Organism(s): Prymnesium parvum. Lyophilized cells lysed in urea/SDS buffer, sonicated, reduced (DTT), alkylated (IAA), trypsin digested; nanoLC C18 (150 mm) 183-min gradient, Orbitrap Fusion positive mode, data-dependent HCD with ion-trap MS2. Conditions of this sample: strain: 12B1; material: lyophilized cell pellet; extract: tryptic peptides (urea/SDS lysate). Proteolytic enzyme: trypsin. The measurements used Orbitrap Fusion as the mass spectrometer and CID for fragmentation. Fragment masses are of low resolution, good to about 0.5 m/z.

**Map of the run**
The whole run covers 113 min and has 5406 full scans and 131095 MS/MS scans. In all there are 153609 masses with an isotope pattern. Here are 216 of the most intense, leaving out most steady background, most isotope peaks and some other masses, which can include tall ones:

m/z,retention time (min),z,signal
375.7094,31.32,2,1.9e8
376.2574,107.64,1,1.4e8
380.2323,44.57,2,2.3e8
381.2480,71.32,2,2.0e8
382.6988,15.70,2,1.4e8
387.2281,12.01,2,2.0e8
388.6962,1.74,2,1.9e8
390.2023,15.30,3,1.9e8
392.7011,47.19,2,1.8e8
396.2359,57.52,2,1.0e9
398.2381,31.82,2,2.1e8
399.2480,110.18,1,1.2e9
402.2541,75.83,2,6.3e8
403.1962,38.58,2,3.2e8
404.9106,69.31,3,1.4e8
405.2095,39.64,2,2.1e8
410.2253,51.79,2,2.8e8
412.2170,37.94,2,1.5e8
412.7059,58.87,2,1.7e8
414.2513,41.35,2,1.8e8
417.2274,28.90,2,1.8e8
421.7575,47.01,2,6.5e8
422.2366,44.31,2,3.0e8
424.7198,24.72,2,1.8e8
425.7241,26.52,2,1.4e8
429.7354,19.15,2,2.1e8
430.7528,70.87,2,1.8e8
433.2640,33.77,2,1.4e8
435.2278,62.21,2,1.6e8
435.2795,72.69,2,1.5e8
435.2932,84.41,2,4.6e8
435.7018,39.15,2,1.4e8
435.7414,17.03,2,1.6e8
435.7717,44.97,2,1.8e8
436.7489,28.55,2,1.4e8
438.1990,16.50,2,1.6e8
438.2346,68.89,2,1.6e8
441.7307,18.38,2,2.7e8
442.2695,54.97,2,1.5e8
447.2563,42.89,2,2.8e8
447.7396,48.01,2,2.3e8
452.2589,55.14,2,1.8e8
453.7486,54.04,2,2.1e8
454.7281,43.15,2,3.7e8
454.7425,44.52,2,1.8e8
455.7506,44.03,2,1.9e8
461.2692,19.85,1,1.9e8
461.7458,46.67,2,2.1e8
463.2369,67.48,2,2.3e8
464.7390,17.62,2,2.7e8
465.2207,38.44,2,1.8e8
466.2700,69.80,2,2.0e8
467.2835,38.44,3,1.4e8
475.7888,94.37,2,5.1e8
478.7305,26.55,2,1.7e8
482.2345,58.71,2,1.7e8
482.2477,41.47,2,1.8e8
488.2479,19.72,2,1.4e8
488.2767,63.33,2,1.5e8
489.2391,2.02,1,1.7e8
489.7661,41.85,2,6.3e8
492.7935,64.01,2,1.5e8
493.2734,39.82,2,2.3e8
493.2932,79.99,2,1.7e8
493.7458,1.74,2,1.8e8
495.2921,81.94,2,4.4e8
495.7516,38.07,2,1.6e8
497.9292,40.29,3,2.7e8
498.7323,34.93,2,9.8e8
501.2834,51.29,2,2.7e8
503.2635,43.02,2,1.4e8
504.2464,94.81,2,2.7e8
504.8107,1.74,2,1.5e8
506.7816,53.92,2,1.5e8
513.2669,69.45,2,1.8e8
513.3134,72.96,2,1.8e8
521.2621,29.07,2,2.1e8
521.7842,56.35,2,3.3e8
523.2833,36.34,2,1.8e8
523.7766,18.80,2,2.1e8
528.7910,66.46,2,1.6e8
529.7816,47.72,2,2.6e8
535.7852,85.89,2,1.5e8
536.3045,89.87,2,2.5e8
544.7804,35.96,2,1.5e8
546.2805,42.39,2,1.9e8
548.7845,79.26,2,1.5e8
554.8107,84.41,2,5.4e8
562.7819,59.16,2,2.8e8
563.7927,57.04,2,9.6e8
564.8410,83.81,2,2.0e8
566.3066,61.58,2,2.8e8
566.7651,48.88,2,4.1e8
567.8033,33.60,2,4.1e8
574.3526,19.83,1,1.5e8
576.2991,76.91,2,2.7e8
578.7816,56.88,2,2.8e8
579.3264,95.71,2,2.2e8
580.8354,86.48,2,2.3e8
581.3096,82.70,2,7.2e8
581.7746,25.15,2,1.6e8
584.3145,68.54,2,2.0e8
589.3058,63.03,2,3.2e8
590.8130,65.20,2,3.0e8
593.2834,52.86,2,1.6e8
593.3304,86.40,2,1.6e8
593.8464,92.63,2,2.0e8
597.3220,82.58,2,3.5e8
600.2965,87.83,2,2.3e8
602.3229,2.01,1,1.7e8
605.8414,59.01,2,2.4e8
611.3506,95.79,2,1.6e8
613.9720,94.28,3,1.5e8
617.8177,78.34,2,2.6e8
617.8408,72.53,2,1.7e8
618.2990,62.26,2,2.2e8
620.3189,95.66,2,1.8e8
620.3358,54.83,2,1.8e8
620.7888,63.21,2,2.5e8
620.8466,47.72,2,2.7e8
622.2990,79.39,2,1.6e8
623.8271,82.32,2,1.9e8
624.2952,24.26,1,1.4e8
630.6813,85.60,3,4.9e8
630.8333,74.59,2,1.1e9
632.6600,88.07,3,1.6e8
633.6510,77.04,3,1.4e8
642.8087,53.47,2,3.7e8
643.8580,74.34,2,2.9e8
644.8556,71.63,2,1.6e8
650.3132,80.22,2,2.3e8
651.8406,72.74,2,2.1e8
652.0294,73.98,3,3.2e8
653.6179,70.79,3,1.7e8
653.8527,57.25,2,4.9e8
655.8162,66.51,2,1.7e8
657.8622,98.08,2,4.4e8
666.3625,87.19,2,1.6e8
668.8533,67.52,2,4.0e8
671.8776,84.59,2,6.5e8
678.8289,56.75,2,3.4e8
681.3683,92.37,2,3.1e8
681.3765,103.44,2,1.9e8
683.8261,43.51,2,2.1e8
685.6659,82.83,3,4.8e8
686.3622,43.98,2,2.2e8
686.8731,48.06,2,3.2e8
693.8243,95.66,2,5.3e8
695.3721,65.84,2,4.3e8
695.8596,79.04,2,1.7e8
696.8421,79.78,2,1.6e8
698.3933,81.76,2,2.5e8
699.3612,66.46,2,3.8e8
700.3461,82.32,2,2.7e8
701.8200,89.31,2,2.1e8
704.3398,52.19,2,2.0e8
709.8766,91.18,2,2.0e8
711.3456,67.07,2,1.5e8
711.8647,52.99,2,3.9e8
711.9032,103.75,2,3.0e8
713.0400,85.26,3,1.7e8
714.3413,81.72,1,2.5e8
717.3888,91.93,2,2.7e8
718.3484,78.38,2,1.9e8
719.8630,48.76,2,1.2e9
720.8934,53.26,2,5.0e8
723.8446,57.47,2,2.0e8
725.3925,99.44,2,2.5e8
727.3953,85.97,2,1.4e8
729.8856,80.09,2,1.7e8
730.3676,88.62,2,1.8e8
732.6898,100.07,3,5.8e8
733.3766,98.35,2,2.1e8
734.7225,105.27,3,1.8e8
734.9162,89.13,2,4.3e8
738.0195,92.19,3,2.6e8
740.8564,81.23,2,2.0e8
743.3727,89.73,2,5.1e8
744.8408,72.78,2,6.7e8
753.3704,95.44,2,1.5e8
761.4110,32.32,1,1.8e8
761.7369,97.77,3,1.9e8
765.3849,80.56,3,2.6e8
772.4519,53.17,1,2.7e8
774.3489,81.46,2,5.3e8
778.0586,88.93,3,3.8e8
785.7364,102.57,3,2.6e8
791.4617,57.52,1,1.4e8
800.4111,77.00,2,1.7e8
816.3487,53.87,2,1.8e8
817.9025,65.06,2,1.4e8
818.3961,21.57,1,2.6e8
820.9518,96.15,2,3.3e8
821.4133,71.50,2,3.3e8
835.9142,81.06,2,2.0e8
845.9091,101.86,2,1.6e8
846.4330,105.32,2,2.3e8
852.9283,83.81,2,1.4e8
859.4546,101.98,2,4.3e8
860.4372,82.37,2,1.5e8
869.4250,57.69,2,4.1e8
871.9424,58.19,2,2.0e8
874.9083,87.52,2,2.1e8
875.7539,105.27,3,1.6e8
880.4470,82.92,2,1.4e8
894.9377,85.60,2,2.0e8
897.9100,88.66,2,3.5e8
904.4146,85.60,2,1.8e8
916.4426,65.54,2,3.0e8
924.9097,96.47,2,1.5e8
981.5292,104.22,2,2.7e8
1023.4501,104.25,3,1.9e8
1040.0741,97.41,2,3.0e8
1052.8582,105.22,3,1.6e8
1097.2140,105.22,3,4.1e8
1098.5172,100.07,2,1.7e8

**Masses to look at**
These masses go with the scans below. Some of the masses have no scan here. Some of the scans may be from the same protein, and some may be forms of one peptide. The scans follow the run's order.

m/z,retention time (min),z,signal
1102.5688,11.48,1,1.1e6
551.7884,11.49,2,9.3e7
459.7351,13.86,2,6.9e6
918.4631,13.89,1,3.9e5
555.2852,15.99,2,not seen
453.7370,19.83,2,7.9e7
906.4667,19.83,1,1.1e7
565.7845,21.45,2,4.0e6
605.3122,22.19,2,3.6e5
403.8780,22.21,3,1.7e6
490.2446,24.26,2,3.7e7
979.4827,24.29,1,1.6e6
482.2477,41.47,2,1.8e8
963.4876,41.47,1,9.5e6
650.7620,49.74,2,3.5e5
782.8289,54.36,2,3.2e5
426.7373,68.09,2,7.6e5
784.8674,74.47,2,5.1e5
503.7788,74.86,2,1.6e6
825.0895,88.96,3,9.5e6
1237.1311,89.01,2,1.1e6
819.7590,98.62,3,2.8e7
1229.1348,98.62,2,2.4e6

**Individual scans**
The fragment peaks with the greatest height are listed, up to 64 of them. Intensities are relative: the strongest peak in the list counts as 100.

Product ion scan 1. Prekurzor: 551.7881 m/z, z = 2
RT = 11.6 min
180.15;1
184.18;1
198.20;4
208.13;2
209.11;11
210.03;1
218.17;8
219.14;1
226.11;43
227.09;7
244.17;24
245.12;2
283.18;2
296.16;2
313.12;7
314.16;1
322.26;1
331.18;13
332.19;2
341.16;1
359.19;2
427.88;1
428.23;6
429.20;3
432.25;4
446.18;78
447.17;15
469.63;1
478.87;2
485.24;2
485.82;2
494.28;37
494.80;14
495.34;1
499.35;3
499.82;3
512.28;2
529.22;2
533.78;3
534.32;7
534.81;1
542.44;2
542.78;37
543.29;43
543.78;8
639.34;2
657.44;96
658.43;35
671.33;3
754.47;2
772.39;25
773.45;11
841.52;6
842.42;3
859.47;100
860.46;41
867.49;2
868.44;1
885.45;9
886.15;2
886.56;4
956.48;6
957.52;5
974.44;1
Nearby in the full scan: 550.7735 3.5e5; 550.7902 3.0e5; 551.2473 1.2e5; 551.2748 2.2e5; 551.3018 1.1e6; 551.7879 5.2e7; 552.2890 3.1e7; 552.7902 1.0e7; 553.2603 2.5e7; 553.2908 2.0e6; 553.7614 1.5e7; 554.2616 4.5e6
Sequence: DKSDPQTIAK (99%)
Peak assignments:
180.15;1 n/a
184.18;1 n/a
198.20;4 n/a
208.13;2 n/a
209.11;11 n/a
210.03;1 n/a
218.17;8 y2
219.14;1 n/a
226.11;43 b2-H2O
227.09;7 n/a
244.17;24 b2
245.12;2 n/a
283.18;2 n/a
296.16;2 n/a
313.12;7 b3-H2O
314.16;1 n/a
322.26;1 n/a
331.18;13 b3 or y3
332.19;2 n/a
341.16;1 n/a
359.19;2 n/a
427.88;1 n/a
428.23;6 b4-H2O
429.20;3 n/a
432.25;4 y4
446.18;78 b4
447.17;15 b4 isotope
469.63;1 n/a
478.87;2 n/a
485.24;2 n/a
485.82;2 n/a
494.28;37 y9++
494.80;14 n/a
495.34;1 n/a
499.35;3 n/a
499.82;3 n/a
512.28;2 n/a
529.22;2 n/a
533.78;3 n/a
534.32;7 n/a
534.81;1 n/a
542.44;2 n/a
542.78;37 prec-H2O++
543.29;43 n/a
543.78;8 n/a
639.34;2 n/a
657.44;96 y6
658.43;35 y6 isotope
671.33;3 b6
754.47;2 n/a
772.39;25 y7 or b7
773.45;11 n/a
841.52;6 y8-H2O
842.42;3 n/a
859.47;100 y8
860.46;41 y8 isotope
867.49;2 b8-H2O
868.44;1 n/a
885.45;9 b8
886.15;2 n/a
886.56;4 n/a
956.48;6 b9
957.52;5 b9 isotope
974.44;1 n/a

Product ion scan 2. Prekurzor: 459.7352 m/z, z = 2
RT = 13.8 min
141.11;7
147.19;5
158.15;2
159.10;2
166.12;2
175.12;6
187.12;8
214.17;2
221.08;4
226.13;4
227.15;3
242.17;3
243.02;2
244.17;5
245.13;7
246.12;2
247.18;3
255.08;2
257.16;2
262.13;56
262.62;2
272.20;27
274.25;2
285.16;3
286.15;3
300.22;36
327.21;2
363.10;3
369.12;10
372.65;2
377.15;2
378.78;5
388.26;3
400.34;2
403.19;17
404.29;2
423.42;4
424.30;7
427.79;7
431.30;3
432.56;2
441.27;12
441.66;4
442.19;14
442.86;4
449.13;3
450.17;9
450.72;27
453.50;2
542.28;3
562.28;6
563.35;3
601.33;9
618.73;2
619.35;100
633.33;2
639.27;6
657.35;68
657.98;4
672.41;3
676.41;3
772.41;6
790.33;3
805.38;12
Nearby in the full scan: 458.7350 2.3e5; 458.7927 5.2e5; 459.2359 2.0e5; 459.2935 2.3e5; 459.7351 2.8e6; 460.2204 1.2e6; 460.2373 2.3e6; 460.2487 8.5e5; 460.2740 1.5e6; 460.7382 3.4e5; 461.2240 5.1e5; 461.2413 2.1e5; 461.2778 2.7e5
Sequence: IWGGKDDK (99%)
Peak assignments:
141.11;7 n/a
147.19;5 y1
158.15;2 n/a
159.10;2 immonium W
166.12;2 n/a
175.12;6 n/a
187.12;8 n/a
214.17;2 n/a
221.08;4 n/a
226.13;4 n/a
227.15;3 n/a
242.17;3 n/a
243.02;2 n/a
244.17;5 n/a
245.13;7 y2-NH3
246.12;2 n/a
247.18;3 n/a
255.08;2 n/a
257.16;2 n/a
262.13;56 y2
262.62;2 n/a
272.20;27 a2
274.25;2 n/a
285.16;3 n/a
286.15;3 n/a
300.22;36 b2
327.21;2 n/a
363.10;3 n/a
369.12;10 n/a
372.65;2 n/a
377.15;2 y3
378.78;5 n/a
388.26;3 n/a
400.34;2 n/a
403.19;17 y7++
404.29;2 n/a
423.42;4 n/a
424.30;7 n/a
427.79;7 n/a
431.30;3 n/a
432.56;2 n/a
441.27;12 n/a
441.66;4 n/a
442.19;14 n/a
442.86;4 n/a
449.13;3 n/a
450.17;9 n/a
450.72;27 prec-H2O++
453.50;2 n/a
542.28;3 b5
562.28;6 y5
563.35;3 n/a
601.33;9 y6-H2O
618.73;2 n/a
619.35;100 y6
633.33;2 n/a
639.27;6 b6-H2O
657.35;68 b6
657.98;4 n/a
672.41;3 n/a
676.41;3 n/a
772.41;6 b7
790.33;3 n/a
805.38;12 y7

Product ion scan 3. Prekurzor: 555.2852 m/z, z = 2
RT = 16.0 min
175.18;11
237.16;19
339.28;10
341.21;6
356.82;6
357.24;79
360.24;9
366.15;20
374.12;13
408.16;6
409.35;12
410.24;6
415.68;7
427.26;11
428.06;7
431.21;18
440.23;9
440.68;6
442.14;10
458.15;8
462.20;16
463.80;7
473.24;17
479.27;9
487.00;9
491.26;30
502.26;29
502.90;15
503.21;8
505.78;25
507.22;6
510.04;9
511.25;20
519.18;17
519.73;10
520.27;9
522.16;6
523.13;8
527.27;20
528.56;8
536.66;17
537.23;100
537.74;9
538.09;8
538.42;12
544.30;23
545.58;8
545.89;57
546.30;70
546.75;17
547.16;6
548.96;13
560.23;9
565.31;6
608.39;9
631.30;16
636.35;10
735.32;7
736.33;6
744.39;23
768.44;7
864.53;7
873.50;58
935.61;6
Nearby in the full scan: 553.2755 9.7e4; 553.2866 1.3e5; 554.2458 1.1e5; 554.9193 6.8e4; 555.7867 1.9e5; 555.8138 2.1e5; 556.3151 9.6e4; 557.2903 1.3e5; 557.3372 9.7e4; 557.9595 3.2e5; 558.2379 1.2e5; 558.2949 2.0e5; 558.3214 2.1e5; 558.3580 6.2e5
Sequence: VHELAEAQGR (99%)
Peak assignments:
175.18;11 y1
237.16;19 b2
339.28;10 n/a
341.21;6 n/a
356.82;6 n/a
357.24;79 n/a
360.24;9 y3
366.15;20 b3
374.12;13 n/a
408.16;6 n/a
409.35;12 n/a
410.24;6 n/a
415.68;7 n/a
427.26;11 n/a
428.06;7 n/a
431.21;18 y4
440.23;9 n/a
440.68;6 n/a
442.14;10 n/a
458.15;8 n/a
462.20;16 n/a
463.80;7 n/a
473.24;17 n/a
479.27;9 b4
487.00;9 n/a
491.26;30 n/a
502.26;29 n/a
502.90;15 n/a
503.21;8 n/a
505.78;25 y9++
507.22;6 n/a
510.04;9 n/a
511.25;20 n/a
519.18;17 n/a
519.73;10 n/a
520.27;9 n/a
522.16;6 n/a
523.13;8 n/a
527.27;20 n/a
528.56;8 n/a
536.66;17 n/a
537.23;100 n/a
537.74;9 n/a
538.09;8 n/a
538.42;12 n/a
544.30;23 n/a
545.58;8 n/a
545.89;57 n/a
546.30;70 prec-H2O++
546.75;17 n/a
547.16;6 n/a
548.96;13 n/a
560.23;9 y5
565.31;6 n/a
608.39;9 n/a
631.30;16 y6
636.35;10 n/a
735.32;7 n/a
736.33;6 n/a
744.39;23 y7
768.44;7 n/a
864.53;7 n/a
873.50;58 y8
935.61;6 b9

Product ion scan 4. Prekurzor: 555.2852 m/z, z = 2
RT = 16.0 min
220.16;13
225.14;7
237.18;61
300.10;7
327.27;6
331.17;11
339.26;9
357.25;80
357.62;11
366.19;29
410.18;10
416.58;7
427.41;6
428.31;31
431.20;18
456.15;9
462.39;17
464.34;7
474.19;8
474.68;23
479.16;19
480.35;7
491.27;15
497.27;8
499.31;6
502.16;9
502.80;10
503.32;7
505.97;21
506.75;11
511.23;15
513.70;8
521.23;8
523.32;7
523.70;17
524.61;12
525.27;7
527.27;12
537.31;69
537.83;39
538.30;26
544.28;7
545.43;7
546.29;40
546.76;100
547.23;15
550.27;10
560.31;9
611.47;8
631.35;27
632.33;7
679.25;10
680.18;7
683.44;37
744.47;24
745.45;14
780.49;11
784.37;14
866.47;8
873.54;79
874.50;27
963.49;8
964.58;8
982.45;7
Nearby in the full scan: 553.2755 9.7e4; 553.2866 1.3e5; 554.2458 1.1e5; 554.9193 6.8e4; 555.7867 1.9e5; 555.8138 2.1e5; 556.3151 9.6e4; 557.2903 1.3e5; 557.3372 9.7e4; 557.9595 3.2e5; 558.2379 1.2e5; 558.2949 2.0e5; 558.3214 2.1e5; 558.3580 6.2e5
Same precursor as scan 3 and at about the same time. The peaks in common include that scan's b3, b4, y4, y5, y6, y7, y8 and y9++.
Sequence: VHELAEAQGR (99%)
Peak assignments:
220.16;13 n/a
225.14;7 n/a
237.18;61 b2
300.10;7 n/a
327.27;6 n/a
331.17;11 n/a
339.26;9 n/a
357.25;80 n/a
357.62;11 n/a
366.19;29 b3
410.18;10 n/a
416.58;7 n/a
427.41;6 n/a
428.31;31 n/a
431.20;18 y4
456.15;9 n/a
462.39;17 n/a
464.34;7 n/a
474.19;8 n/a
474.68;23 n/a
479.16;19 b4
480.35;7 b4 isotope
491.27;15 n/a
497.27;8 n/a
499.31;6 n/a
502.16;9 n/a
502.80;10 n/a
503.32;7 n/a
505.97;21 y9++
506.75;11 n/a
511.23;15 n/a
513.70;8 n/a
521.23;8 n/a
523.32;7 n/a
523.70;17 n/a
524.61;12 n/a
525.27;7 n/a
527.27;12 n/a
537.31;69 n/a
537.83;39 n/a
538.30;26 n/a
544.28;7 n/a
545.43;7 n/a
546.29;40 n/a
546.76;100 prec-H2O++
547.23;15 n/a
550.27;10 b5
560.31;9 y5
611.47;8 n/a
631.35;27 y6
632.33;7 y6 isotope
679.25;10 b6
680.18;7 n/a
683.44;37 n/a
744.47;24 y7
745.45;14 y7 isotope
780.49;11 n/a
784.37;14 n/a
866.47;8 n/a
873.54;79 y8
874.50;27 y8 isotope
963.49;8 n/a
964.58;8 n/a
982.45;7 n/a

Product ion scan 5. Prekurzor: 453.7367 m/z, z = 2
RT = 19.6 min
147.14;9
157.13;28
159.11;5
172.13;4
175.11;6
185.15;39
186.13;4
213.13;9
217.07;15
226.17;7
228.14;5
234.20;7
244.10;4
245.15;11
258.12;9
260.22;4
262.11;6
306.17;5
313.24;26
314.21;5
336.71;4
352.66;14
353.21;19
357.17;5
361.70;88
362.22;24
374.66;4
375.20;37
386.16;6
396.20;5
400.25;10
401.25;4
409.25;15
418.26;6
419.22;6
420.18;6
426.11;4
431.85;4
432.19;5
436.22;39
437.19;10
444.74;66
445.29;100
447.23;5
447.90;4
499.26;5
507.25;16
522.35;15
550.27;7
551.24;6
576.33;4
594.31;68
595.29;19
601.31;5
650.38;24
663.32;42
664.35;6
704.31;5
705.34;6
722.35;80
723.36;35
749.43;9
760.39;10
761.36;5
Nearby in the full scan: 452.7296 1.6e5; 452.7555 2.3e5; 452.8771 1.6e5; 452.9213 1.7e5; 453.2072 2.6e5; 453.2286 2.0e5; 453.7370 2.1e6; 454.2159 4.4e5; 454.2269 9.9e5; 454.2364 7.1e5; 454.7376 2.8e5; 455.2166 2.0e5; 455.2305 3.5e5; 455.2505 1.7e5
Sequence: ALQSSC[+57.0215]IK (99%)
Peak assignments:
147.14;9 y1
157.13;28 a2
159.11;5 n/a
172.13;4 n/a
175.11;6 n/a
185.15;39 b2
186.13;4 n/a
213.13;9 n/a
217.07;15 n/a
226.17;7 n/a
228.14;5 n/a
234.20;7 n/a
244.10;4 n/a
245.15;11 y4-H2O++
258.12;9 n/a
260.22;4 y2
262.11;6 n/a
306.17;5 n/a
313.24;26 b3
314.21;5 n/a
336.71;4 n/a
352.66;14 y6-H2O++
353.21;19 n/a
357.17;5 n/a
361.70;88 y6++
362.22;24 n/a
374.66;4 n/a
375.20;37 n/a
386.16;6 n/a
396.20;5 n/a
400.25;10 b4
401.25;4 n/a
409.25;15 y7-H2O++
418.26;6 y7++
419.22;6 n/a
420.18;6 y3
426.11;4 n/a
431.85;4 n/a
432.19;5 n/a
436.22;39 n/a
437.19;10 n/a
444.74;66 prec-H2O++
445.29;100 n/a
447.23;5 n/a
447.90;4 n/a
499.26;5 n/a
507.25;16 y4
522.35;15 n/a
550.27;7 n/a
551.24;6 n/a
576.33;4 y5-H2O
594.31;68 y5
595.29;19 y5 isotope
601.31;5 n/a
650.38;24 n/a
663.32;42 n/a
664.35;6 n/a
704.31;5 y6-H2O
705.34;6 y6-NH3
722.35;80 y6
723.36;35 y6 isotope
749.43;9 n/a
760.39;10 b7
761.36;5 b7 isotope

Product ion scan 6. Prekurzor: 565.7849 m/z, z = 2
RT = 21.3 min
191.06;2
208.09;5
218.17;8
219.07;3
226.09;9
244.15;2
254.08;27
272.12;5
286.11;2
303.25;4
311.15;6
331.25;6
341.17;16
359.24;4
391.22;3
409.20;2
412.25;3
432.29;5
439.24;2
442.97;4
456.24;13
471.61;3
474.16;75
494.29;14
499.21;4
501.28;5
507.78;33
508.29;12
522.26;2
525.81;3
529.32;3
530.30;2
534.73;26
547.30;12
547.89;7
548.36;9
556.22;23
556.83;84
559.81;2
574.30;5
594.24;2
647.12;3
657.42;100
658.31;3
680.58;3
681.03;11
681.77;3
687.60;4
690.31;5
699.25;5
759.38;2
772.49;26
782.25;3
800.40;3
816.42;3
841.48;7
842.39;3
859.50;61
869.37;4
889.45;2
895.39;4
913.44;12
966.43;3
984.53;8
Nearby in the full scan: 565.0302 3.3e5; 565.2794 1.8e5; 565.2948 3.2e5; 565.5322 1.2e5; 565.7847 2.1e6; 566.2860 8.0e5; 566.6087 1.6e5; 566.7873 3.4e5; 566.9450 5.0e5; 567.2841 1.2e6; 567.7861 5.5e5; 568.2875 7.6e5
Relative to scan 1, the neutral mass is about 27.99 Da heavier. Shared peaks include scan 1's y2, y4, y6, y8 and y9++. Moved by the same mass: scan 1's b2 to 272.12, b4 to 474.16, b6 to 699.25, b8 to 913.44, b9 to 984.53.
Sequence: [+27.9949]-DKSDPQTIAK (85%)
Peak assignments:
191.06;2 n/a
208.09;5 n/a
218.17;8 y2
219.07;3 n/a
226.09;9 n/a
244.15;2 a2
254.08;27 b2-H2O
272.12;5 b2
286.11;2 n/a
303.25;4 n/a
311.15;6 n/a
331.25;6 n/a
341.17;16 b3-H2O
359.24;4 b3
391.22;3 n/a
409.20;2 n/a
412.25;3 n/a
432.29;5 y4
439.24;2 n/a
442.97;4 n/a
456.24;13 b4-H2O
471.61;3 n/a
474.16;75 b4
494.29;14 y9++
499.21;4 n/a
501.28;5 n/a
507.78;33 n/a
508.29;12 n/a
522.26;2 n/a
525.81;3 n/a
529.32;3 n/a
530.30;2 n/a
534.73;26 n/a
547.30;12 n/a
547.89;7 n/a
548.36;9 n/a
556.22;23 n/a
556.83;84 prec-H2O++
559.81;2 n/a
574.30;5 n/a
594.24;2 n/a
647.12;3 n/a
657.42;100 y6
658.31;3 y6 isotope
680.58;3 n/a
681.03;11 n/a
681.77;3 n/a
687.60;4 n/a
690.31;5 n/a
699.25;5 b6
759.38;2 n/a
772.49;26 y7
782.25;3 b7-H2O
800.40;3 b7
816.42;3 n/a
841.48;7 y8-H2O
842.39;3 n/a
859.50;61 y8
869.37;4 n/a
889.45;2 n/a
895.39;4 b8-H2O
913.44;12 b8
966.43;3 b9-H2O
984.53;8 b9

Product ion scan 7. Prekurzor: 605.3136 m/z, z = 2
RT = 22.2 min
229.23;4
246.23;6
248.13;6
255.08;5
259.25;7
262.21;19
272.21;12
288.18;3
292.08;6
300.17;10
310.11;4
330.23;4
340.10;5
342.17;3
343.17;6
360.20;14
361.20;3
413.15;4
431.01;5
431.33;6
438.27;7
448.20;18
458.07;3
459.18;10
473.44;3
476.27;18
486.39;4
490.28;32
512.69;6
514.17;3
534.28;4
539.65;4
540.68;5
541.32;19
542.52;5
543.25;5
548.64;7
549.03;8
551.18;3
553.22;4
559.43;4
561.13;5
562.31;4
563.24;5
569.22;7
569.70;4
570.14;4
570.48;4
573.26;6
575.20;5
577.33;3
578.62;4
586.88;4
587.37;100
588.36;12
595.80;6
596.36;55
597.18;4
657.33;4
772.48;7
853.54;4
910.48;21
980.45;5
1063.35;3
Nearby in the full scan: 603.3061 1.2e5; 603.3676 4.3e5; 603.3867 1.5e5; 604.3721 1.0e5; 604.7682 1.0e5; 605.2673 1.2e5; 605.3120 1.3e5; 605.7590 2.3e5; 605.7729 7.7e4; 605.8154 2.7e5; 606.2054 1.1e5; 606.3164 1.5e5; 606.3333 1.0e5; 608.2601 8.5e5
Against scan 2, the neutral mass is about 291.16 Da heavier. The peaks in common include scan 2's b2, b6 and b7. Moved by the same mass, divided by the ion's charge: that scan's y1 to 438.27 (y3 here), y2 to 553.22 (y4 here), y5 to 853.54 (y7 here), y6 to 910.48 (y8 here), y7++ to 549.03 (y9++ here).
Sequence: IWGGKDDKYK (99%)
Peak assignments:
229.23;4 n/a
246.23;6 n/a
248.13;6 n/a
255.08;5 n/a
259.25;7 n/a
262.21;19 n/a
272.21;12 a2
288.18;3 n/a
292.08;6 n/a
300.17;10 b2
310.11;4 y2
330.23;4 n/a
340.10;5 n/a
342.17;3 n/a
343.17;6 n/a
360.20;14 n/a
361.20;3 n/a
413.15;4 n/a
431.01;5 n/a
431.33;6 n/a
438.27;7 y3
448.20;18 n/a
458.07;3 n/a
459.18;10 n/a
473.44;3 n/a
476.27;18 n/a
486.39;4 n/a
490.28;32 n/a
512.69;6 n/a
514.17;3 n/a
534.28;4 n/a
539.65;4 n/a
540.68;5 n/a
541.32;19 n/a
542.52;5 n/a
543.25;5 n/a
548.64;7 n/a
549.03;8 y9++
551.18;3 n/a
553.22;4 y4
559.43;4 n/a
561.13;5 n/a
562.31;4 n/a
563.24;5 n/a
569.22;7 n/a
569.70;4 n/a
570.14;4 n/a
570.48;4 n/a
573.26;6 n/a
575.20;5 n/a
577.33;3 n/a
578.62;4 n/a
586.88;4 n/a
587.37;100 n/a
588.36;12 n/a
595.80;6 n/a
596.36;55 prec-H2O++
597.18;4 n/a
657.33;4 b6
772.48;7 b7
853.54;4 y7
910.48;21 y8
980.45;5 n/a
1063.35;3 n/a

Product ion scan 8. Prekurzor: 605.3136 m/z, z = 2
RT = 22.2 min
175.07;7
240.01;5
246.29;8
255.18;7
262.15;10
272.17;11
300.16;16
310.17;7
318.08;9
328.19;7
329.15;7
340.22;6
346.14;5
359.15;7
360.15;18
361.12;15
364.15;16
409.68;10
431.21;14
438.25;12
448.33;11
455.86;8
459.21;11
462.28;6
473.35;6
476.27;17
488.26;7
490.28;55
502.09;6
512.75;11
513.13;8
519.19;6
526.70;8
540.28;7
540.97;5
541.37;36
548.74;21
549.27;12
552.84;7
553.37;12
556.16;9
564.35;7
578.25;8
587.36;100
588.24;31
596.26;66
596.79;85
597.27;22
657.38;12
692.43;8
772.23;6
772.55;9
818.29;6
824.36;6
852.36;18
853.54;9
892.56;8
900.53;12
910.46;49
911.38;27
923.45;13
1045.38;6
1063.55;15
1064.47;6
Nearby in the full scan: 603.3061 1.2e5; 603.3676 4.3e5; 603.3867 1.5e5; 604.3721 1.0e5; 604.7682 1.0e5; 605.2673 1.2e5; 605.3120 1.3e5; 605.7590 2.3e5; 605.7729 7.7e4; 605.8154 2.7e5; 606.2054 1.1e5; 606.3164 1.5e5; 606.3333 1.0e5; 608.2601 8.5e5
Same precursor as scan 7 and at about the same time. The peaks in common include that scan's b2, b6, y2, y3, y4, y8 and y9++.
Sequence: IWGGKDDKYK (99%)
Peak assignments:
175.07;7 n/a
240.01;5 n/a
246.29;8 n/a
255.18;7 n/a
262.15;10 n/a
272.17;11 a2
300.16;16 b2
310.17;7 y2
318.08;9 n/a
328.19;7 n/a
329.15;7 n/a
340.22;6 b3-NH3
346.14;5 n/a
359.15;7 n/a
360.15;18 n/a
361.12;15 n/a
364.15;16 n/a
409.68;10 n/a
431.21;14 n/a
438.25;12 y3
448.33;11 n/a
455.86;8 y8++
459.21;11 n/a
462.28;6 n/a
473.35;6 n/a
476.27;17 n/a
488.26;7 n/a
490.28;55 n/a
502.09;6 n/a
512.75;11 n/a
513.13;8 n/a
519.19;6 n/a
526.70;8 n/a
540.28;7 n/a
540.97;5 n/a
541.37;36 n/a
548.74;21 y9++
549.27;12 n/a
552.84;7 n/a
553.37;12 y4
556.16;9 n/a
564.35;7 n/a
578.25;8 n/a
587.36;100 n/a
588.24;31 n/a
596.26;66 n/a
596.79;85 prec-H2O++
597.27;22 n/a
657.38;12 b6
692.43;8 n/a
772.23;6 n/a
772.55;9 n/a
818.29;6 n/a
824.36;6 n/a
852.36;18 n/a
853.54;9 n/a
892.56;8 y8-H2O
900.53;12 b8
910.46;49 y8
911.38;27 y8 isotope
923.45;13 n/a
1045.38;6 n/a
1063.55;15 b9
1064.47;6 b9 isotope

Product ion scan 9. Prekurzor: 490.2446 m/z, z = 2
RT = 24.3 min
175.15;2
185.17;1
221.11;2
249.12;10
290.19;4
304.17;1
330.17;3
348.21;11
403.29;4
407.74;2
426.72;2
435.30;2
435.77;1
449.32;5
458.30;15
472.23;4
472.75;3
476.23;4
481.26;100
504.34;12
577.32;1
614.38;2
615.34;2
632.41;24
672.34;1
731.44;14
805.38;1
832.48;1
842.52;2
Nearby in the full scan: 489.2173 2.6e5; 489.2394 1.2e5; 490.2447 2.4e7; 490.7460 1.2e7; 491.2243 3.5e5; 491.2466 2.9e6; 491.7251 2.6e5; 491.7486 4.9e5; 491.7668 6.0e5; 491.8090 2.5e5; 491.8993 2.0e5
Sequence: M[+15.9949]TVQTLDR (99%)
Peak assignments:
175.15;2 y1
185.17;1 n/a
221.11;2 a2
249.12;10 b2
290.19;4 y2
304.17;1 n/a
330.17;3 b3-H2O
348.21;11 b3
403.29;4 y3
407.74;2 n/a
426.72;2 n/a
435.30;2 n/a
435.77;1 n/a
449.32;5 n/a
458.30;15 b4-H2O
472.23;4 n/a
472.75;3 n/a
476.23;4 b4
481.26;100 prec-H2O++
504.34;12 y4
577.32;1 b5
614.38;2 y5-H2O
615.34;2 y5-NH3
632.41;24 y5
672.34;1 b6-H2O
731.44;14 y6
805.38;1 b7
832.48;1 n/a
842.52;2 n/a

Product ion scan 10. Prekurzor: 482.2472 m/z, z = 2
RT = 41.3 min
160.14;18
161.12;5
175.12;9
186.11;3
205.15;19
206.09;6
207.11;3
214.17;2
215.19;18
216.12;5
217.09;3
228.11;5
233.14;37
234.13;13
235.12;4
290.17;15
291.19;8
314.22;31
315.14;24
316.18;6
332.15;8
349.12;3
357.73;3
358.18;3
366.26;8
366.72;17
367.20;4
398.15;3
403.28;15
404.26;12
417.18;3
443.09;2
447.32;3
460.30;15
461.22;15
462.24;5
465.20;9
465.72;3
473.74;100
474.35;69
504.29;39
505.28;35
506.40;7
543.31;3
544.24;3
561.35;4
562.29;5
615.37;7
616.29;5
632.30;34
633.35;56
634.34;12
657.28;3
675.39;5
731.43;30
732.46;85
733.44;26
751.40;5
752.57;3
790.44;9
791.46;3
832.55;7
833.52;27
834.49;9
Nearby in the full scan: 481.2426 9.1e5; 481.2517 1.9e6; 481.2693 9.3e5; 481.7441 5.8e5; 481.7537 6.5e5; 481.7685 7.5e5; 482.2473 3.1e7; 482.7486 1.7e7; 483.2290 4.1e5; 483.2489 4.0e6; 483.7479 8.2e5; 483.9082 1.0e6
Against scan 9, the neutral mass is about 15.99 Da lighter. Recurring here: that scan's y1, y2, y3, y4, y5 and y6. Shifted by that mass: scan 9's b2 to 233.14, b3 to 332.15, b4 to 460.30, b5 to 561.35.
Sequence: MTVQTLDR (99%)
Peak assignments:
160.14;18 n/a
161.12;5 n/a
175.12;9 y1
186.11;3 n/a
205.15;19 a2
206.09;6 n/a
207.11;3 n/a
214.17;2 n/a
215.19;18 b2-H2O
216.12;5 n/a
217.09;3 n/a
228.11;5 n/a
233.14;37 b2
234.13;13 n/a
235.12;4 n/a
290.17;15 y2
291.19;8 n/a
314.22;31 b3-H2O
315.14;24 n/a
316.18;6 n/a
332.15;8 b3
349.12;3 n/a
357.73;3 n/a
358.18;3 n/a
366.26;8 y6++
366.72;17 n/a
367.20;4 n/a
398.15;3 n/a
403.28;15 y3
404.26;12 n/a
417.18;3 n/a
443.09;2 n/a
447.32;3 n/a
460.30;15 b4
461.22;15 n/a
462.24;5 n/a
465.20;9 n/a
465.72;3 n/a
473.74;100 prec-H2O++
474.35;69 n/a
504.29;39 y4
505.28;35 n/a
506.40;7 n/a
543.31;3 b5-H2O
544.24;3 b5-NH3
561.35;4 b5
562.29;5 n/a
615.37;7 y5-NH3
616.29;5 n/a
632.30;34 y5
633.35;56 n/a
634.34;12 n/a
657.28;3 b6-NH3
675.39;5 n/a
731.43;30 y6
732.46;85 n/a
733.44;26 n/a
751.40;5 n/a
752.57;3 n/a
790.44;9 n/a
791.46;3 n/a
832.55;7 y7
833.52;27 n/a
834.49;9 n/a

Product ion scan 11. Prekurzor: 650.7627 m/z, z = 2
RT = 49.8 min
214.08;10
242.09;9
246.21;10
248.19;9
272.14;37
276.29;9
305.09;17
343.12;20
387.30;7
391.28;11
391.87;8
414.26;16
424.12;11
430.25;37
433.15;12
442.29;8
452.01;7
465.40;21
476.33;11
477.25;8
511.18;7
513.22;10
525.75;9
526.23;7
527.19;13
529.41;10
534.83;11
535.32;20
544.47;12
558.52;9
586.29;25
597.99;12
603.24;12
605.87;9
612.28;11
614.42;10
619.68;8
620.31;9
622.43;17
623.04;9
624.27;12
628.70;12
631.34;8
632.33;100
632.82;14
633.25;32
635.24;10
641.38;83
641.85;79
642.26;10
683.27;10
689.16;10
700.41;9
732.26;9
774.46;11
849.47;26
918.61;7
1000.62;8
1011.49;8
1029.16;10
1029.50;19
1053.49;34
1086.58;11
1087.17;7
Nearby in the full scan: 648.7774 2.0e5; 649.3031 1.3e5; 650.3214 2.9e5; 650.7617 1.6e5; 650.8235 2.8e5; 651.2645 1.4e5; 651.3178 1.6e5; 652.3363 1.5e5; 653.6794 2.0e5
Sequence: SC[+57.0215]GFC[+57.0215]C[+57.0215]VSAPR (99%)
Peak assignments:
214.08;10 n/a
242.09;9 n/a
246.21;10 n/a
248.19;9 b2
272.14;37 y2
276.29;9 n/a
305.09;17 b3
343.12;20 y3
387.30;7 n/a
391.28;11 n/a
391.87;8 n/a
414.26;16 n/a
424.12;11 a4
430.25;37 y4
433.15;12 n/a
442.29;8 n/a
452.01;7 b4
465.40;21 n/a
476.33;11 n/a
477.25;8 n/a
511.18;7 y5-H2O
513.22;10 n/a
525.75;9 n/a
526.23;7 n/a
527.19;13 n/a
529.41;10 y5
534.83;11 n/a
535.32;20 n/a
544.47;12 n/a
558.52;9 n/a
586.29;25 n/a
597.99;12 n/a
603.24;12 n/a
605.87;9 n/a
612.28;11 b5
614.42;10 n/a
619.68;8 n/a
620.31;9 n/a
622.43;17 n/a
623.04;9 n/a
624.27;12 n/a
628.70;12 n/a
631.34;8 n/a
632.33;100 n/a
632.82;14 n/a
633.25;32 n/a
635.24;10 n/a
641.38;83 prec-H2O++
641.85;79 n/a
642.26;10 n/a
683.27;10 n/a
689.16;10 n/a
700.41;9 n/a
732.26;9 n/a
774.46;11 n/a
849.47;26 y7
918.61;7 n/a
1000.62;8 n/a
1011.49;8 b9-H2O
1029.16;10 n/a
1029.50;19 b9
1053.49;34 y9
1086.58;11 n/a
1087.17;7 n/a

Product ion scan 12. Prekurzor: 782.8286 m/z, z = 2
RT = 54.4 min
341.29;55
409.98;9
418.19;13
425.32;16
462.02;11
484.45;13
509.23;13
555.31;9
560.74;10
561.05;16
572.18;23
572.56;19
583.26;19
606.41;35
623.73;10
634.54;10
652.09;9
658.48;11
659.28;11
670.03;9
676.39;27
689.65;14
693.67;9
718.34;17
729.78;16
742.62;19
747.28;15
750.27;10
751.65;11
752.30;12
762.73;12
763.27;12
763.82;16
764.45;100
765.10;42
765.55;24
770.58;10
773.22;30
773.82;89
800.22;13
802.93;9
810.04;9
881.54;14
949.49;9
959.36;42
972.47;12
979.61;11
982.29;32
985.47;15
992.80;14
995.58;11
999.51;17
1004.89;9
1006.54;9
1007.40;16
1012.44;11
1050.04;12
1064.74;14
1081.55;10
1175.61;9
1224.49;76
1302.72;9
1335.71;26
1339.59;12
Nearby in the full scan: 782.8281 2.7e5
Sequence: TQC[+57.0215]YMC[+57.0215]DPPAPPK (99%)
Peak assignments:
341.29;55 y3
409.98;9 n/a
418.19;13 n/a
425.32;16 n/a
462.02;11 n/a
484.45;13 n/a
509.23;13 y5
555.31;9 n/a
560.74;10 n/a
561.05;16 n/a
572.18;23 n/a
572.56;19 n/a
583.26;19 n/a
606.41;35 y6
623.73;10 n/a
634.54;10 n/a
652.09;9 n/a
658.48;11 n/a
659.28;11 n/a
670.03;9 n/a
676.39;27 n/a
689.65;14 n/a
693.67;9 n/a
718.34;17 n/a
729.78;16 n/a
742.62;19 n/a
747.28;15 n/a
750.27;10 n/a
751.65;11 n/a
752.30;12 n/a
762.73;12 n/a
763.27;12 n/a
763.82;16 n/a
764.45;100 n/a
765.10;42 n/a
765.55;24 n/a
770.58;10 n/a
773.22;30 n/a
773.82;89 prec-H2O++
800.22;13 n/a
802.93;9 n/a
810.04;9 n/a
881.54;14 y8
949.49;9 n/a
959.36;42 b7
972.47;12 n/a
979.61;11 n/a
982.29;32 n/a
985.47;15 n/a
992.80;14 n/a
995.58;11 n/a
999.51;17 n/a
1004.89;9 n/a
1006.54;9 n/a
1007.40;16 n/a
1012.44;11 y9
1050.04;12 n/a
1064.74;14 n/a
1081.55;10 n/a
1175.61;9 y10
1224.49;76 b10
1302.72;9 n/a
1335.71;26 y11
1339.59;12 n/a

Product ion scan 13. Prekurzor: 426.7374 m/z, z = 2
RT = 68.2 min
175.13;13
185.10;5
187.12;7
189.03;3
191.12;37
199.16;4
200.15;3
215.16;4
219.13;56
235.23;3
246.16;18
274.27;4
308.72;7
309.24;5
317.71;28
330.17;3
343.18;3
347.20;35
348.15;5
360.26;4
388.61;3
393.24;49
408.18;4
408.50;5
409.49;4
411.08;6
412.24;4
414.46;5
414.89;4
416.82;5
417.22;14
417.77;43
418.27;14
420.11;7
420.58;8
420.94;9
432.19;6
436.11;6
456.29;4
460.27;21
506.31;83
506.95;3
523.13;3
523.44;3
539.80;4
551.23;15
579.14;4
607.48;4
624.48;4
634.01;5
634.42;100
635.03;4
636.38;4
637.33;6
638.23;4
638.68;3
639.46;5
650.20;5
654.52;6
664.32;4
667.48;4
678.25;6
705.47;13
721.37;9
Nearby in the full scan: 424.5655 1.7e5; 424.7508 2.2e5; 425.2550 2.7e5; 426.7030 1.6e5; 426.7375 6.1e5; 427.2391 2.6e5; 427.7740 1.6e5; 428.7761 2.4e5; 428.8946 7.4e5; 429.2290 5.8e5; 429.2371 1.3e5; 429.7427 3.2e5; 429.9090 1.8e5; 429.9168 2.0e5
Sequence: FAQLFAR (99%)
Peak assignments:
175.13;13 y1
185.10;5 n/a
187.12;7 n/a
189.03;3 n/a
191.12;37 a2
199.16;4 n/a
200.15;3 n/a
215.16;4 n/a
219.13;56 b2
235.23;3 n/a
246.16;18 y2
274.27;4 n/a
308.72;7 n/a
309.24;5 n/a
317.71;28 y5++
330.17;3 b3-NH3
343.18;3 n/a
347.20;35 b3
348.15;5 n/a
360.26;4 n/a
388.61;3 n/a
393.24;49 y3
408.18;4 n/a
408.50;5 n/a
409.49;4 n/a
411.08;6 n/a
412.24;4 n/a
414.46;5 n/a
414.89;4 n/a
416.82;5 n/a
417.22;14 n/a
417.77;43 prec-H2O++
418.27;14 n/a
420.11;7 n/a
420.58;8 n/a
420.94;9 n/a
432.19;6 n/a
436.11;6 n/a
456.29;4 n/a
460.27;21 b4
506.31;83 y4
506.95;3 n/a
523.13;3 n/a
523.44;3 n/a
539.80;4 n/a
551.23;15 n/a
579.14;4 n/a
607.48;4 n/a
624.48;4 n/a
634.01;5 n/a
634.42;100 y5
635.03;4 n/a
636.38;4 n/a
637.33;6 n/a
638.23;4 n/a
638.68;3 n/a
639.46;5 n/a
650.20;5 n/a
654.52;6 n/a
664.32;4 n/a
667.48;4 n/a
678.25;6 n/a
705.47;13 y6
721.37;9 n/a

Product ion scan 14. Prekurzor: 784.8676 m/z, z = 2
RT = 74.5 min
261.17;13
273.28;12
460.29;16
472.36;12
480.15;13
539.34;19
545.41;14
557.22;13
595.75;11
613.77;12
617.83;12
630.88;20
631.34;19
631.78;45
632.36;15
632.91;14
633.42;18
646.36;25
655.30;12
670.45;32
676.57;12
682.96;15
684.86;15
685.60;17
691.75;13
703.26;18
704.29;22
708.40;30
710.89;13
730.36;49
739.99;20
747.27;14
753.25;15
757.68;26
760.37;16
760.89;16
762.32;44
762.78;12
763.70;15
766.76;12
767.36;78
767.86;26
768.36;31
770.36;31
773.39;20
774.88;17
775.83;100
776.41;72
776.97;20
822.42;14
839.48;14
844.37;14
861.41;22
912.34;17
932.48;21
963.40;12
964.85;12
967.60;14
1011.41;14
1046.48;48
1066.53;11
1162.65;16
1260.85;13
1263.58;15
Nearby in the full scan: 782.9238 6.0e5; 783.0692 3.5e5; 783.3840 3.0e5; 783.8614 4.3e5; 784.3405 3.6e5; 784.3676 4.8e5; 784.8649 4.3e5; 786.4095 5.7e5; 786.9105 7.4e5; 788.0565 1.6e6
Sequence: IFFDGGANTGEAVDR (99%)
Peak assignments:
261.17;13 b2
273.28;12 n/a
460.29;16 y4
472.36;12 n/a
480.15;13 n/a
539.34;19 n/a
545.41;14 n/a
557.22;13 n/a
595.75;11 n/a
613.77;12 n/a
617.83;12 n/a
630.88;20 n/a
631.34;19 n/a
631.78;45 n/a
632.36;15 n/a
632.91;14 n/a
633.42;18 n/a
646.36;25 y6
655.30;12 n/a
670.45;32 n/a
676.57;12 n/a
682.96;15 n/a
684.86;15 n/a
685.60;17 n/a
691.75;13 n/a
703.26;18 n/a
704.29;22 n/a
708.40;30 b7
710.89;13 n/a
730.36;49 y7-NH3
739.99;20 n/a
747.27;14 y7
753.25;15 n/a
757.68;26 n/a
760.37;16 n/a
760.89;16 n/a
762.32;44 n/a
762.78;12 n/a
763.70;15 n/a
766.76;12 n/a
767.36;78 n/a
767.86;26 n/a
768.36;31 n/a
770.36;31 n/a
773.39;20 n/a
774.88;17 n/a
775.83;100 prec-H2O++
776.41;72 n/a
776.97;20 n/a
822.42;14 b8
839.48;14 n/a
844.37;14 y8-NH3
861.41;22 y8
912.34;17 n/a
932.48;21 y9
963.40;12 b10-NH3
964.85;12 n/a
967.60;14 n/a
1011.41;14 n/a
1046.48;48 y11
1066.53;11 n/a
1162.65;16 b12-H2O
1260.85;13 n/a
1263.58;15 n/a

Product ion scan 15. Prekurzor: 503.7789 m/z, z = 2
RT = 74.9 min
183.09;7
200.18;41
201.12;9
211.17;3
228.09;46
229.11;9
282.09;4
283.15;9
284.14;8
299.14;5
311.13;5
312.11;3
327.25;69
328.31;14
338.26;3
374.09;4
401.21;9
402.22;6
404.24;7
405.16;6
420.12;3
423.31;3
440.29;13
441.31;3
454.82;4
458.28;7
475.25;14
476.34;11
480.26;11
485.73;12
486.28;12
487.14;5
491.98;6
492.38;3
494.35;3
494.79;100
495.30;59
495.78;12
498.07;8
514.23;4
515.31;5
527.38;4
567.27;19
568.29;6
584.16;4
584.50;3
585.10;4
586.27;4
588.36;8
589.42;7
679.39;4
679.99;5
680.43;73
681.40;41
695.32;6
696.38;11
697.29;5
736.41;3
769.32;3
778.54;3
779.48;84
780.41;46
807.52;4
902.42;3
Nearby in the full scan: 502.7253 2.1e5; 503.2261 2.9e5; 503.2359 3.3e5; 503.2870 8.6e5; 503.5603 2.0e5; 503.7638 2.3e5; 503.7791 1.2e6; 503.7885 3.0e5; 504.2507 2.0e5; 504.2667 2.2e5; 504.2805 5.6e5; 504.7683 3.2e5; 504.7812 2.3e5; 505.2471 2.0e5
Sequence: NLVLSGFEK (98%)
Peak assignments:
183.09;7 n/a
200.18;41 a2
201.12;9 n/a
211.17;3 b2-NH3
228.09;46 b2
229.11;9 n/a
282.09;4 n/a
283.15;9 n/a
284.14;8 n/a
299.14;5 a3
311.13;5 n/a
312.11;3 n/a
327.25;69 b3
328.31;14 n/a
338.26;3 n/a
374.09;4 n/a
401.21;9 n/a
402.22;6 n/a
404.24;7 n/a
405.16;6 n/a
420.12;3 n/a
423.31;3 n/a
440.29;13 b4
441.31;3 b4 isotope
454.82;4 n/a
458.28;7 n/a
475.25;14 n/a
476.34;11 n/a
480.26;11 y4
485.73;12 n/a
486.28;12 n/a
487.14;5 n/a
491.98;6 n/a
492.38;3 n/a
494.35;3 n/a
494.79;100 prec-H2O++
495.30;59 n/a
495.78;12 n/a
498.07;8 n/a
514.23;4 n/a
515.31;5 n/a
527.38;4 b5
567.27;19 y5
568.29;6 y5 isotope
584.16;4 n/a
584.50;3 b6
585.10;4 n/a
586.27;4 n/a
588.36;8 n/a
589.42;7 n/a
679.39;4 n/a
679.99;5 n/a
680.43;73 y6
681.40;41 y6 isotope
695.32;6 n/a
696.38;11 n/a
697.29;5 n/a
736.41;3 n/a
769.32;3 n/a
778.54;3 n/a
779.48;84 y7
780.41;46 y7 isotope
807.52;4 n/a
902.42;3 n/a

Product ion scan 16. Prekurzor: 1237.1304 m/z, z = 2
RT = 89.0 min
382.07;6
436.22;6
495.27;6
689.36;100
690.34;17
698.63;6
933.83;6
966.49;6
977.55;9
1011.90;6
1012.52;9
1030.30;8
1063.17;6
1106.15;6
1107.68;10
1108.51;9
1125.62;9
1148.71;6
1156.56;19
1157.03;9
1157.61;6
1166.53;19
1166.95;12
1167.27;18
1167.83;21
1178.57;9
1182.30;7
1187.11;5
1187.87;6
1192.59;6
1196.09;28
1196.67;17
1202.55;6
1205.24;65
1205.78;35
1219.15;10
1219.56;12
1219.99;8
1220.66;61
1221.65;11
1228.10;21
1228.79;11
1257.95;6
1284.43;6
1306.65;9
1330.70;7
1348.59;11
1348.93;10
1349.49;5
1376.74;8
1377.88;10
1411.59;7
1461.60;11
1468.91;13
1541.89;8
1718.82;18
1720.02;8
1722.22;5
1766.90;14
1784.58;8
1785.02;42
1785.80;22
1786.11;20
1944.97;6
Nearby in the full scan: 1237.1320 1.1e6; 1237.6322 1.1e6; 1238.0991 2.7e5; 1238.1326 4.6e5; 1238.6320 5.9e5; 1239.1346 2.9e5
Sequence: ENGVLLEGSLLKPSM[+15.9949]TVPGVEC[+57.0215]K (90%)
Peak assignments:
382.07;6 b4-H2O
436.22;6 y3
495.27;6 b5-H2O
689.36;100 y6
690.34;17 y6 isotope
698.63;6 n/a
933.83;6 n/a
966.49;6 n/a
977.55;9 n/a
1011.90;6 n/a
1012.52;9 b10
1030.30;8 n/a
1063.17;6 n/a
1106.15;6 n/a
1107.68;10 b11-H2O
1108.51;9 b11-H2O isotope
1125.62;9 b11
1148.71;6 n/a
1156.56;19 n/a
1157.03;9 n/a
1157.61;6 n/a
1166.53;19 n/a
1166.95;12 n/a
1167.27;18 n/a
1167.83;21 n/a
1178.57;9 n/a
1182.30;7 n/a
1187.11;5 n/a
1187.87;6 n/a
1192.59;6 n/a
1196.09;28 n/a
1196.67;17 n/a
1202.55;6 y11-H2O
1205.24;65 n/a
1205.78;35 n/a
1219.15;10 n/a
1219.56;12 n/a
1219.99;8 n/a
1220.66;61 y11
1221.65;11 y11 isotope
1228.10;21 prec-H2O++
1228.79;11 n/a
1257.95;6 n/a
1284.43;6 n/a
1306.65;9 n/a
1330.70;7 y12-H2O
1348.59;11 y12
1348.93;10 n/a
1349.49;5 n/a
1376.74;8 n/a
1377.88;10 n/a
1411.59;7 n/a
1461.60;11 y13
1468.91;13 n/a
1541.89;8 n/a
1718.82;18 y16
1720.02;8 n/a
1722.22;5 n/a
1766.90;14 b17-H2O
1784.58;8 n/a
1785.02;42 b17
1785.80;22 n/a
1786.11;20 n/a
1944.97;6 n/a

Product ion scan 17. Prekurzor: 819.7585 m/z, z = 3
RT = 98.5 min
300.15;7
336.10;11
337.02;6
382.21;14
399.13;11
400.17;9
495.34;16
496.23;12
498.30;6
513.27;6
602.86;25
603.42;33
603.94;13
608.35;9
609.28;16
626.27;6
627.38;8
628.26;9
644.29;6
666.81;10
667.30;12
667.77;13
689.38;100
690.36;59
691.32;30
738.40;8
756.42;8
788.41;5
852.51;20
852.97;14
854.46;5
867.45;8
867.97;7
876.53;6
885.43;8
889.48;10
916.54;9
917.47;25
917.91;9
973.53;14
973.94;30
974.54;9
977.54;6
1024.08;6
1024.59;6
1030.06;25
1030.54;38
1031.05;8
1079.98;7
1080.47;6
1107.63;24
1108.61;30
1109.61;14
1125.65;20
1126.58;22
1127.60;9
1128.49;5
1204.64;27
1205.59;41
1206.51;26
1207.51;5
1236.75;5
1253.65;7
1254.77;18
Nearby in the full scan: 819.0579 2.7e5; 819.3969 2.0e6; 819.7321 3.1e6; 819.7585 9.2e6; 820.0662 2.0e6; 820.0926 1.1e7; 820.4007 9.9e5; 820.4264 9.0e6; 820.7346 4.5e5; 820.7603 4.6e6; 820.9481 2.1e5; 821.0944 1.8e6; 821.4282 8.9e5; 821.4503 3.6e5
Compared with scan 16, the neutral mass is about 15.99 Da lighter. Shared peaks include that scan's b11 and y6. Moved by the same mass: scan 16's y11 to 1204.64.
Sequence: ENGVLLEGSLLKPSMTVPGVEC[+57.0215]K (90%)
Peak assignments:
300.15;7 n/a
336.10;11 n/a
337.02;6 n/a
382.21;14 b4-H2O
399.13;11 n/a
400.17;9 n/a
495.34;16 b5-H2O
496.23;12 n/a
498.30;6 n/a
513.27;6 b5
602.86;25 y11++
603.42;33 n/a
603.94;13 n/a
608.35;9 b6-H2O
609.28;16 b6-NH3
626.27;6 b6
627.38;8 b12++
628.26;9 n/a
644.29;6 n/a
666.81;10 y12++ or b13-H2O++
667.30;12 n/a
667.77;13 n/a
689.38;100 y6
690.36;59 n/a
691.32;30 n/a
738.40;8 b7-NH3
756.42;8 n/a
788.41;5 y7
852.51;20 n/a
852.97;14 n/a
854.46;5 n/a
867.45;8 n/a
867.97;7 n/a
876.53;6 n/a
885.43;8 n/a
889.48;10 y8
916.54;9 y17++
917.47;25 n/a
917.91;9 n/a
973.53;14 n/a
973.94;30 n/a
974.54;9 n/a
977.54;6 n/a
1024.08;6 n/a
1024.59;6 n/a
1030.06;25 n/a
1030.54;38 n/a
1031.05;8 n/a
1079.98;7 n/a
1080.47;6 n/a
1107.63;24 y10 or y21++
1108.61;30 n/a
1109.61;14 n/a
1125.65;20 b11
1126.58;22 n/a
1127.60;9 n/a
1128.49;5 n/a
1204.64;27 y11
1205.59;41 n/a
1206.51;26 n/a
1207.51;5 n/a
1236.75;5 b12-NH3
1253.65;7 b12
1254.77;18 n/a

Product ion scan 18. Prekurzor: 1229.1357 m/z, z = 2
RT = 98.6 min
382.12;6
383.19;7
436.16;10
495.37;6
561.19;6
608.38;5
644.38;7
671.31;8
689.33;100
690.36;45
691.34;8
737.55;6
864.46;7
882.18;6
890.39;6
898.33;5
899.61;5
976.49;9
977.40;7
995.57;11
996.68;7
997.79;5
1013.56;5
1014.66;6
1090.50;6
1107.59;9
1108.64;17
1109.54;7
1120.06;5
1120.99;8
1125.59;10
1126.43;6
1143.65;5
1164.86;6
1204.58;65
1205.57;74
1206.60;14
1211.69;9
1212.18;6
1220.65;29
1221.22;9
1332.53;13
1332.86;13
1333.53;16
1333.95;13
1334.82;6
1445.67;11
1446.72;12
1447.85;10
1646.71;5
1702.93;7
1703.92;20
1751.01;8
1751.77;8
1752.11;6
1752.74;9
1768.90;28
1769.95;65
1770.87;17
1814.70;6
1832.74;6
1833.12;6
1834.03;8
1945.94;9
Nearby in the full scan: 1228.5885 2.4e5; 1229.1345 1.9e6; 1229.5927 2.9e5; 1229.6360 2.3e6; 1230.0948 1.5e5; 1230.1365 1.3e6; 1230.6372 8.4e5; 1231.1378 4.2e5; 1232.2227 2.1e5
The same neutral mass as scan 17, in a different charge state and at about the same time. Recurring here: scan 17's b11, y6 and y11.
Sequence: ENGVLLEGSLLKPSMTVPGVEC[+57.0215]K (90%)
Peak assignments:
382.12;6 b4-H2O
383.19;7 b4-NH3
436.16;10 y3
495.37;6 b5-H2O
561.19;6 n/a
608.38;5 b6-H2O
644.38;7 n/a
671.31;8 y6-H2O
689.33;100 y6
690.36;45 y6 isotope
691.34;8 n/a
737.55;6 n/a
864.46;7 n/a
882.18;6 n/a
890.39;6 n/a
898.33;5 n/a
899.61;5 b9
976.49;9 n/a
977.40;7 n/a
995.57;11 b10-NH3
996.68;7 b10-NH3 isotope
997.79;5 n/a
1013.56;5 n/a
1014.66;6 n/a
1090.50;6 y10-NH3
1107.59;9 y10 or b11-H2O
1108.64;17 b11-NH3
1109.54;7 b11-NH3 isotope
1120.06;5 n/a
1120.99;8 n/a
1125.59;10 b11
1126.43;6 b11 isotope
1143.65;5 n/a
1164.86;6 y22++
1204.58;65 y11
1205.57;74 n/a
1206.60;14 n/a
1211.69;9 n/a
1212.18;6 n/a
1220.65;29 n/a
1221.22;9 n/a
1332.53;13 y12
1332.86;13 n/a
1333.53;16 n/a
1333.95;13 n/a
1334.82;6 n/a
1445.67;11 y13
1446.72;12 y13 isotope
1447.85;10 n/a
1646.71;5 n/a
1702.93;7 y16
1703.92;20 n/a
1751.01;8 b17-H2O
1751.77;8 n/a
1752.11;6 n/a
1752.74;9 n/a
1768.90;28 b17
1769.95;65 n/a
1770.87;17 n/a
1814.70;6 n/a
1832.74;6 n/a
1833.12;6 n/a
1834.03;8 n/a
1945.94;9 n/a

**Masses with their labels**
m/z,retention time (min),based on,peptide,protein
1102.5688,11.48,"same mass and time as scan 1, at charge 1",DKSDPQTIAK,Fructose-bisphosphate aldolase (A0AB34K5M0)
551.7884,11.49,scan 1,DKSDPQTIAK,Fructose-bisphosphate aldolase (A0AB34K5M0)
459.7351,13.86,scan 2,IWGGKDDK,Fructose-bisphosphate aldolase (A0AB34K5M0)
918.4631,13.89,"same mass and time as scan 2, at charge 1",IWGGKDDK,Fructose-bisphosphate aldolase (A0AB34K5M0)
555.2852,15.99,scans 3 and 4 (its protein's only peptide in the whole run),VHELAEAQGR,L-Fucosyltransferase (A0AB34JXP5) (rests on one peptide)
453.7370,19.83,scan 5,ALQSSC[+57.0215]IK,Fructose-bisphosphate aldolase (A0AB34K5M0)
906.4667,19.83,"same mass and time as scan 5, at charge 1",ALQSSC[+57.0215]IK,Fructose-bisphosphate aldolase (A0AB34K5M0)
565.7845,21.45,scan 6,[+27.9949]-DKSDPQTIAK,Fructose-bisphosphate aldolase (A0AB34K5M0)
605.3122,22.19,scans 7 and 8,IWGGKDDKYK,Fructose-bisphosphate aldolase (A0AB34K5M0)
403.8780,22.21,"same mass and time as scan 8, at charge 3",IWGGKDDKYK,Fructose-bisphosphate aldolase (A0AB34K5M0)
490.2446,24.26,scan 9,M[+15.9949]TVQTLDR,Fructose-bisphosphate aldolase (A0AB34K5M0)
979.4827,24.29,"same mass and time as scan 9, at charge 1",M[+15.9949]TVQTLDR,Fructose-bisphosphate aldolase (A0AB34K5M0)
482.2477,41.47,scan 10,MTVQTLDR,Fructose-bisphosphate aldolase (A0AB34K5M0)
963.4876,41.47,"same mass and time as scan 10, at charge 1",MTVQTLDR,Fructose-bisphosphate aldolase (A0AB34K5M0)
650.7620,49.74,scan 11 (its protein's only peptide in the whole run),SC[+57.0215]GFC[+57.0215]C[+57.0215]VSAPR,Exostosin GT47 domain-containing protein (A0AB34IVE8) (rests on one peptide)
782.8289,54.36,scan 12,TQC[+57.0215]YMC[+57.0215]DPPAPPK,SUMO-activating enzyme subunit (A0AB34JJB8)
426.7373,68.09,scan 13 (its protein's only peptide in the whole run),FAQLFAR,Cwf19-like C-terminal domain-containing protein (A0AB34JS64) (rests on one peptide)
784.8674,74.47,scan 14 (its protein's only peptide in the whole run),IFFDGGANTGEAVDR,Methyltransferase FkbM domain-containing protein (A0AB34JCM5) (rests on one peptide)
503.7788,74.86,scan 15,NLVLSGFEK,SUMO-activating enzyme subunit (A0AB34JJB8)
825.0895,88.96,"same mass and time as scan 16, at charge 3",ENGVLLEGSLLKPSM[+15.9949]TVPGVEC[+57.0215]K,Fructose-bisphosphate aldolase (A0AB34K5M0)
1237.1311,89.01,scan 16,ENGVLLEGSLLKPSM[+15.9949]TVPGVEC[+57.0215]K,Fructose-bisphosphate aldolase (A0AB34K5M0)
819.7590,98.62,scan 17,ENGVLLEGSLLKPSMTVPGVEC[+57.0215]K,Fructose-bisphosphate aldolase (A0AB34K5M0)
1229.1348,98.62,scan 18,ENGVLLEGSLLKPSMTVPGVEC[+57.0215]K,Fructose-bisphosphate aldolase (A0AB34K5M0)

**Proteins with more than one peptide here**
- Scans 1, 2, 5, 6, 7, 8, 9, 10, 16, 17 and 18: 6 peptides of Fructose-bisphosphate aldolase (AB1Y20_009812, A0AB34K5M0). These scans cover residues 252-292 and 338-355 of its 395 residues.
- Scans 12 and 15: 2 peptides of SUMO-activating enzyme subunit (AB1Y20_021062, A0AB34JJB8). These scans cover residues 35-43 and 158-170 of its 597 residues.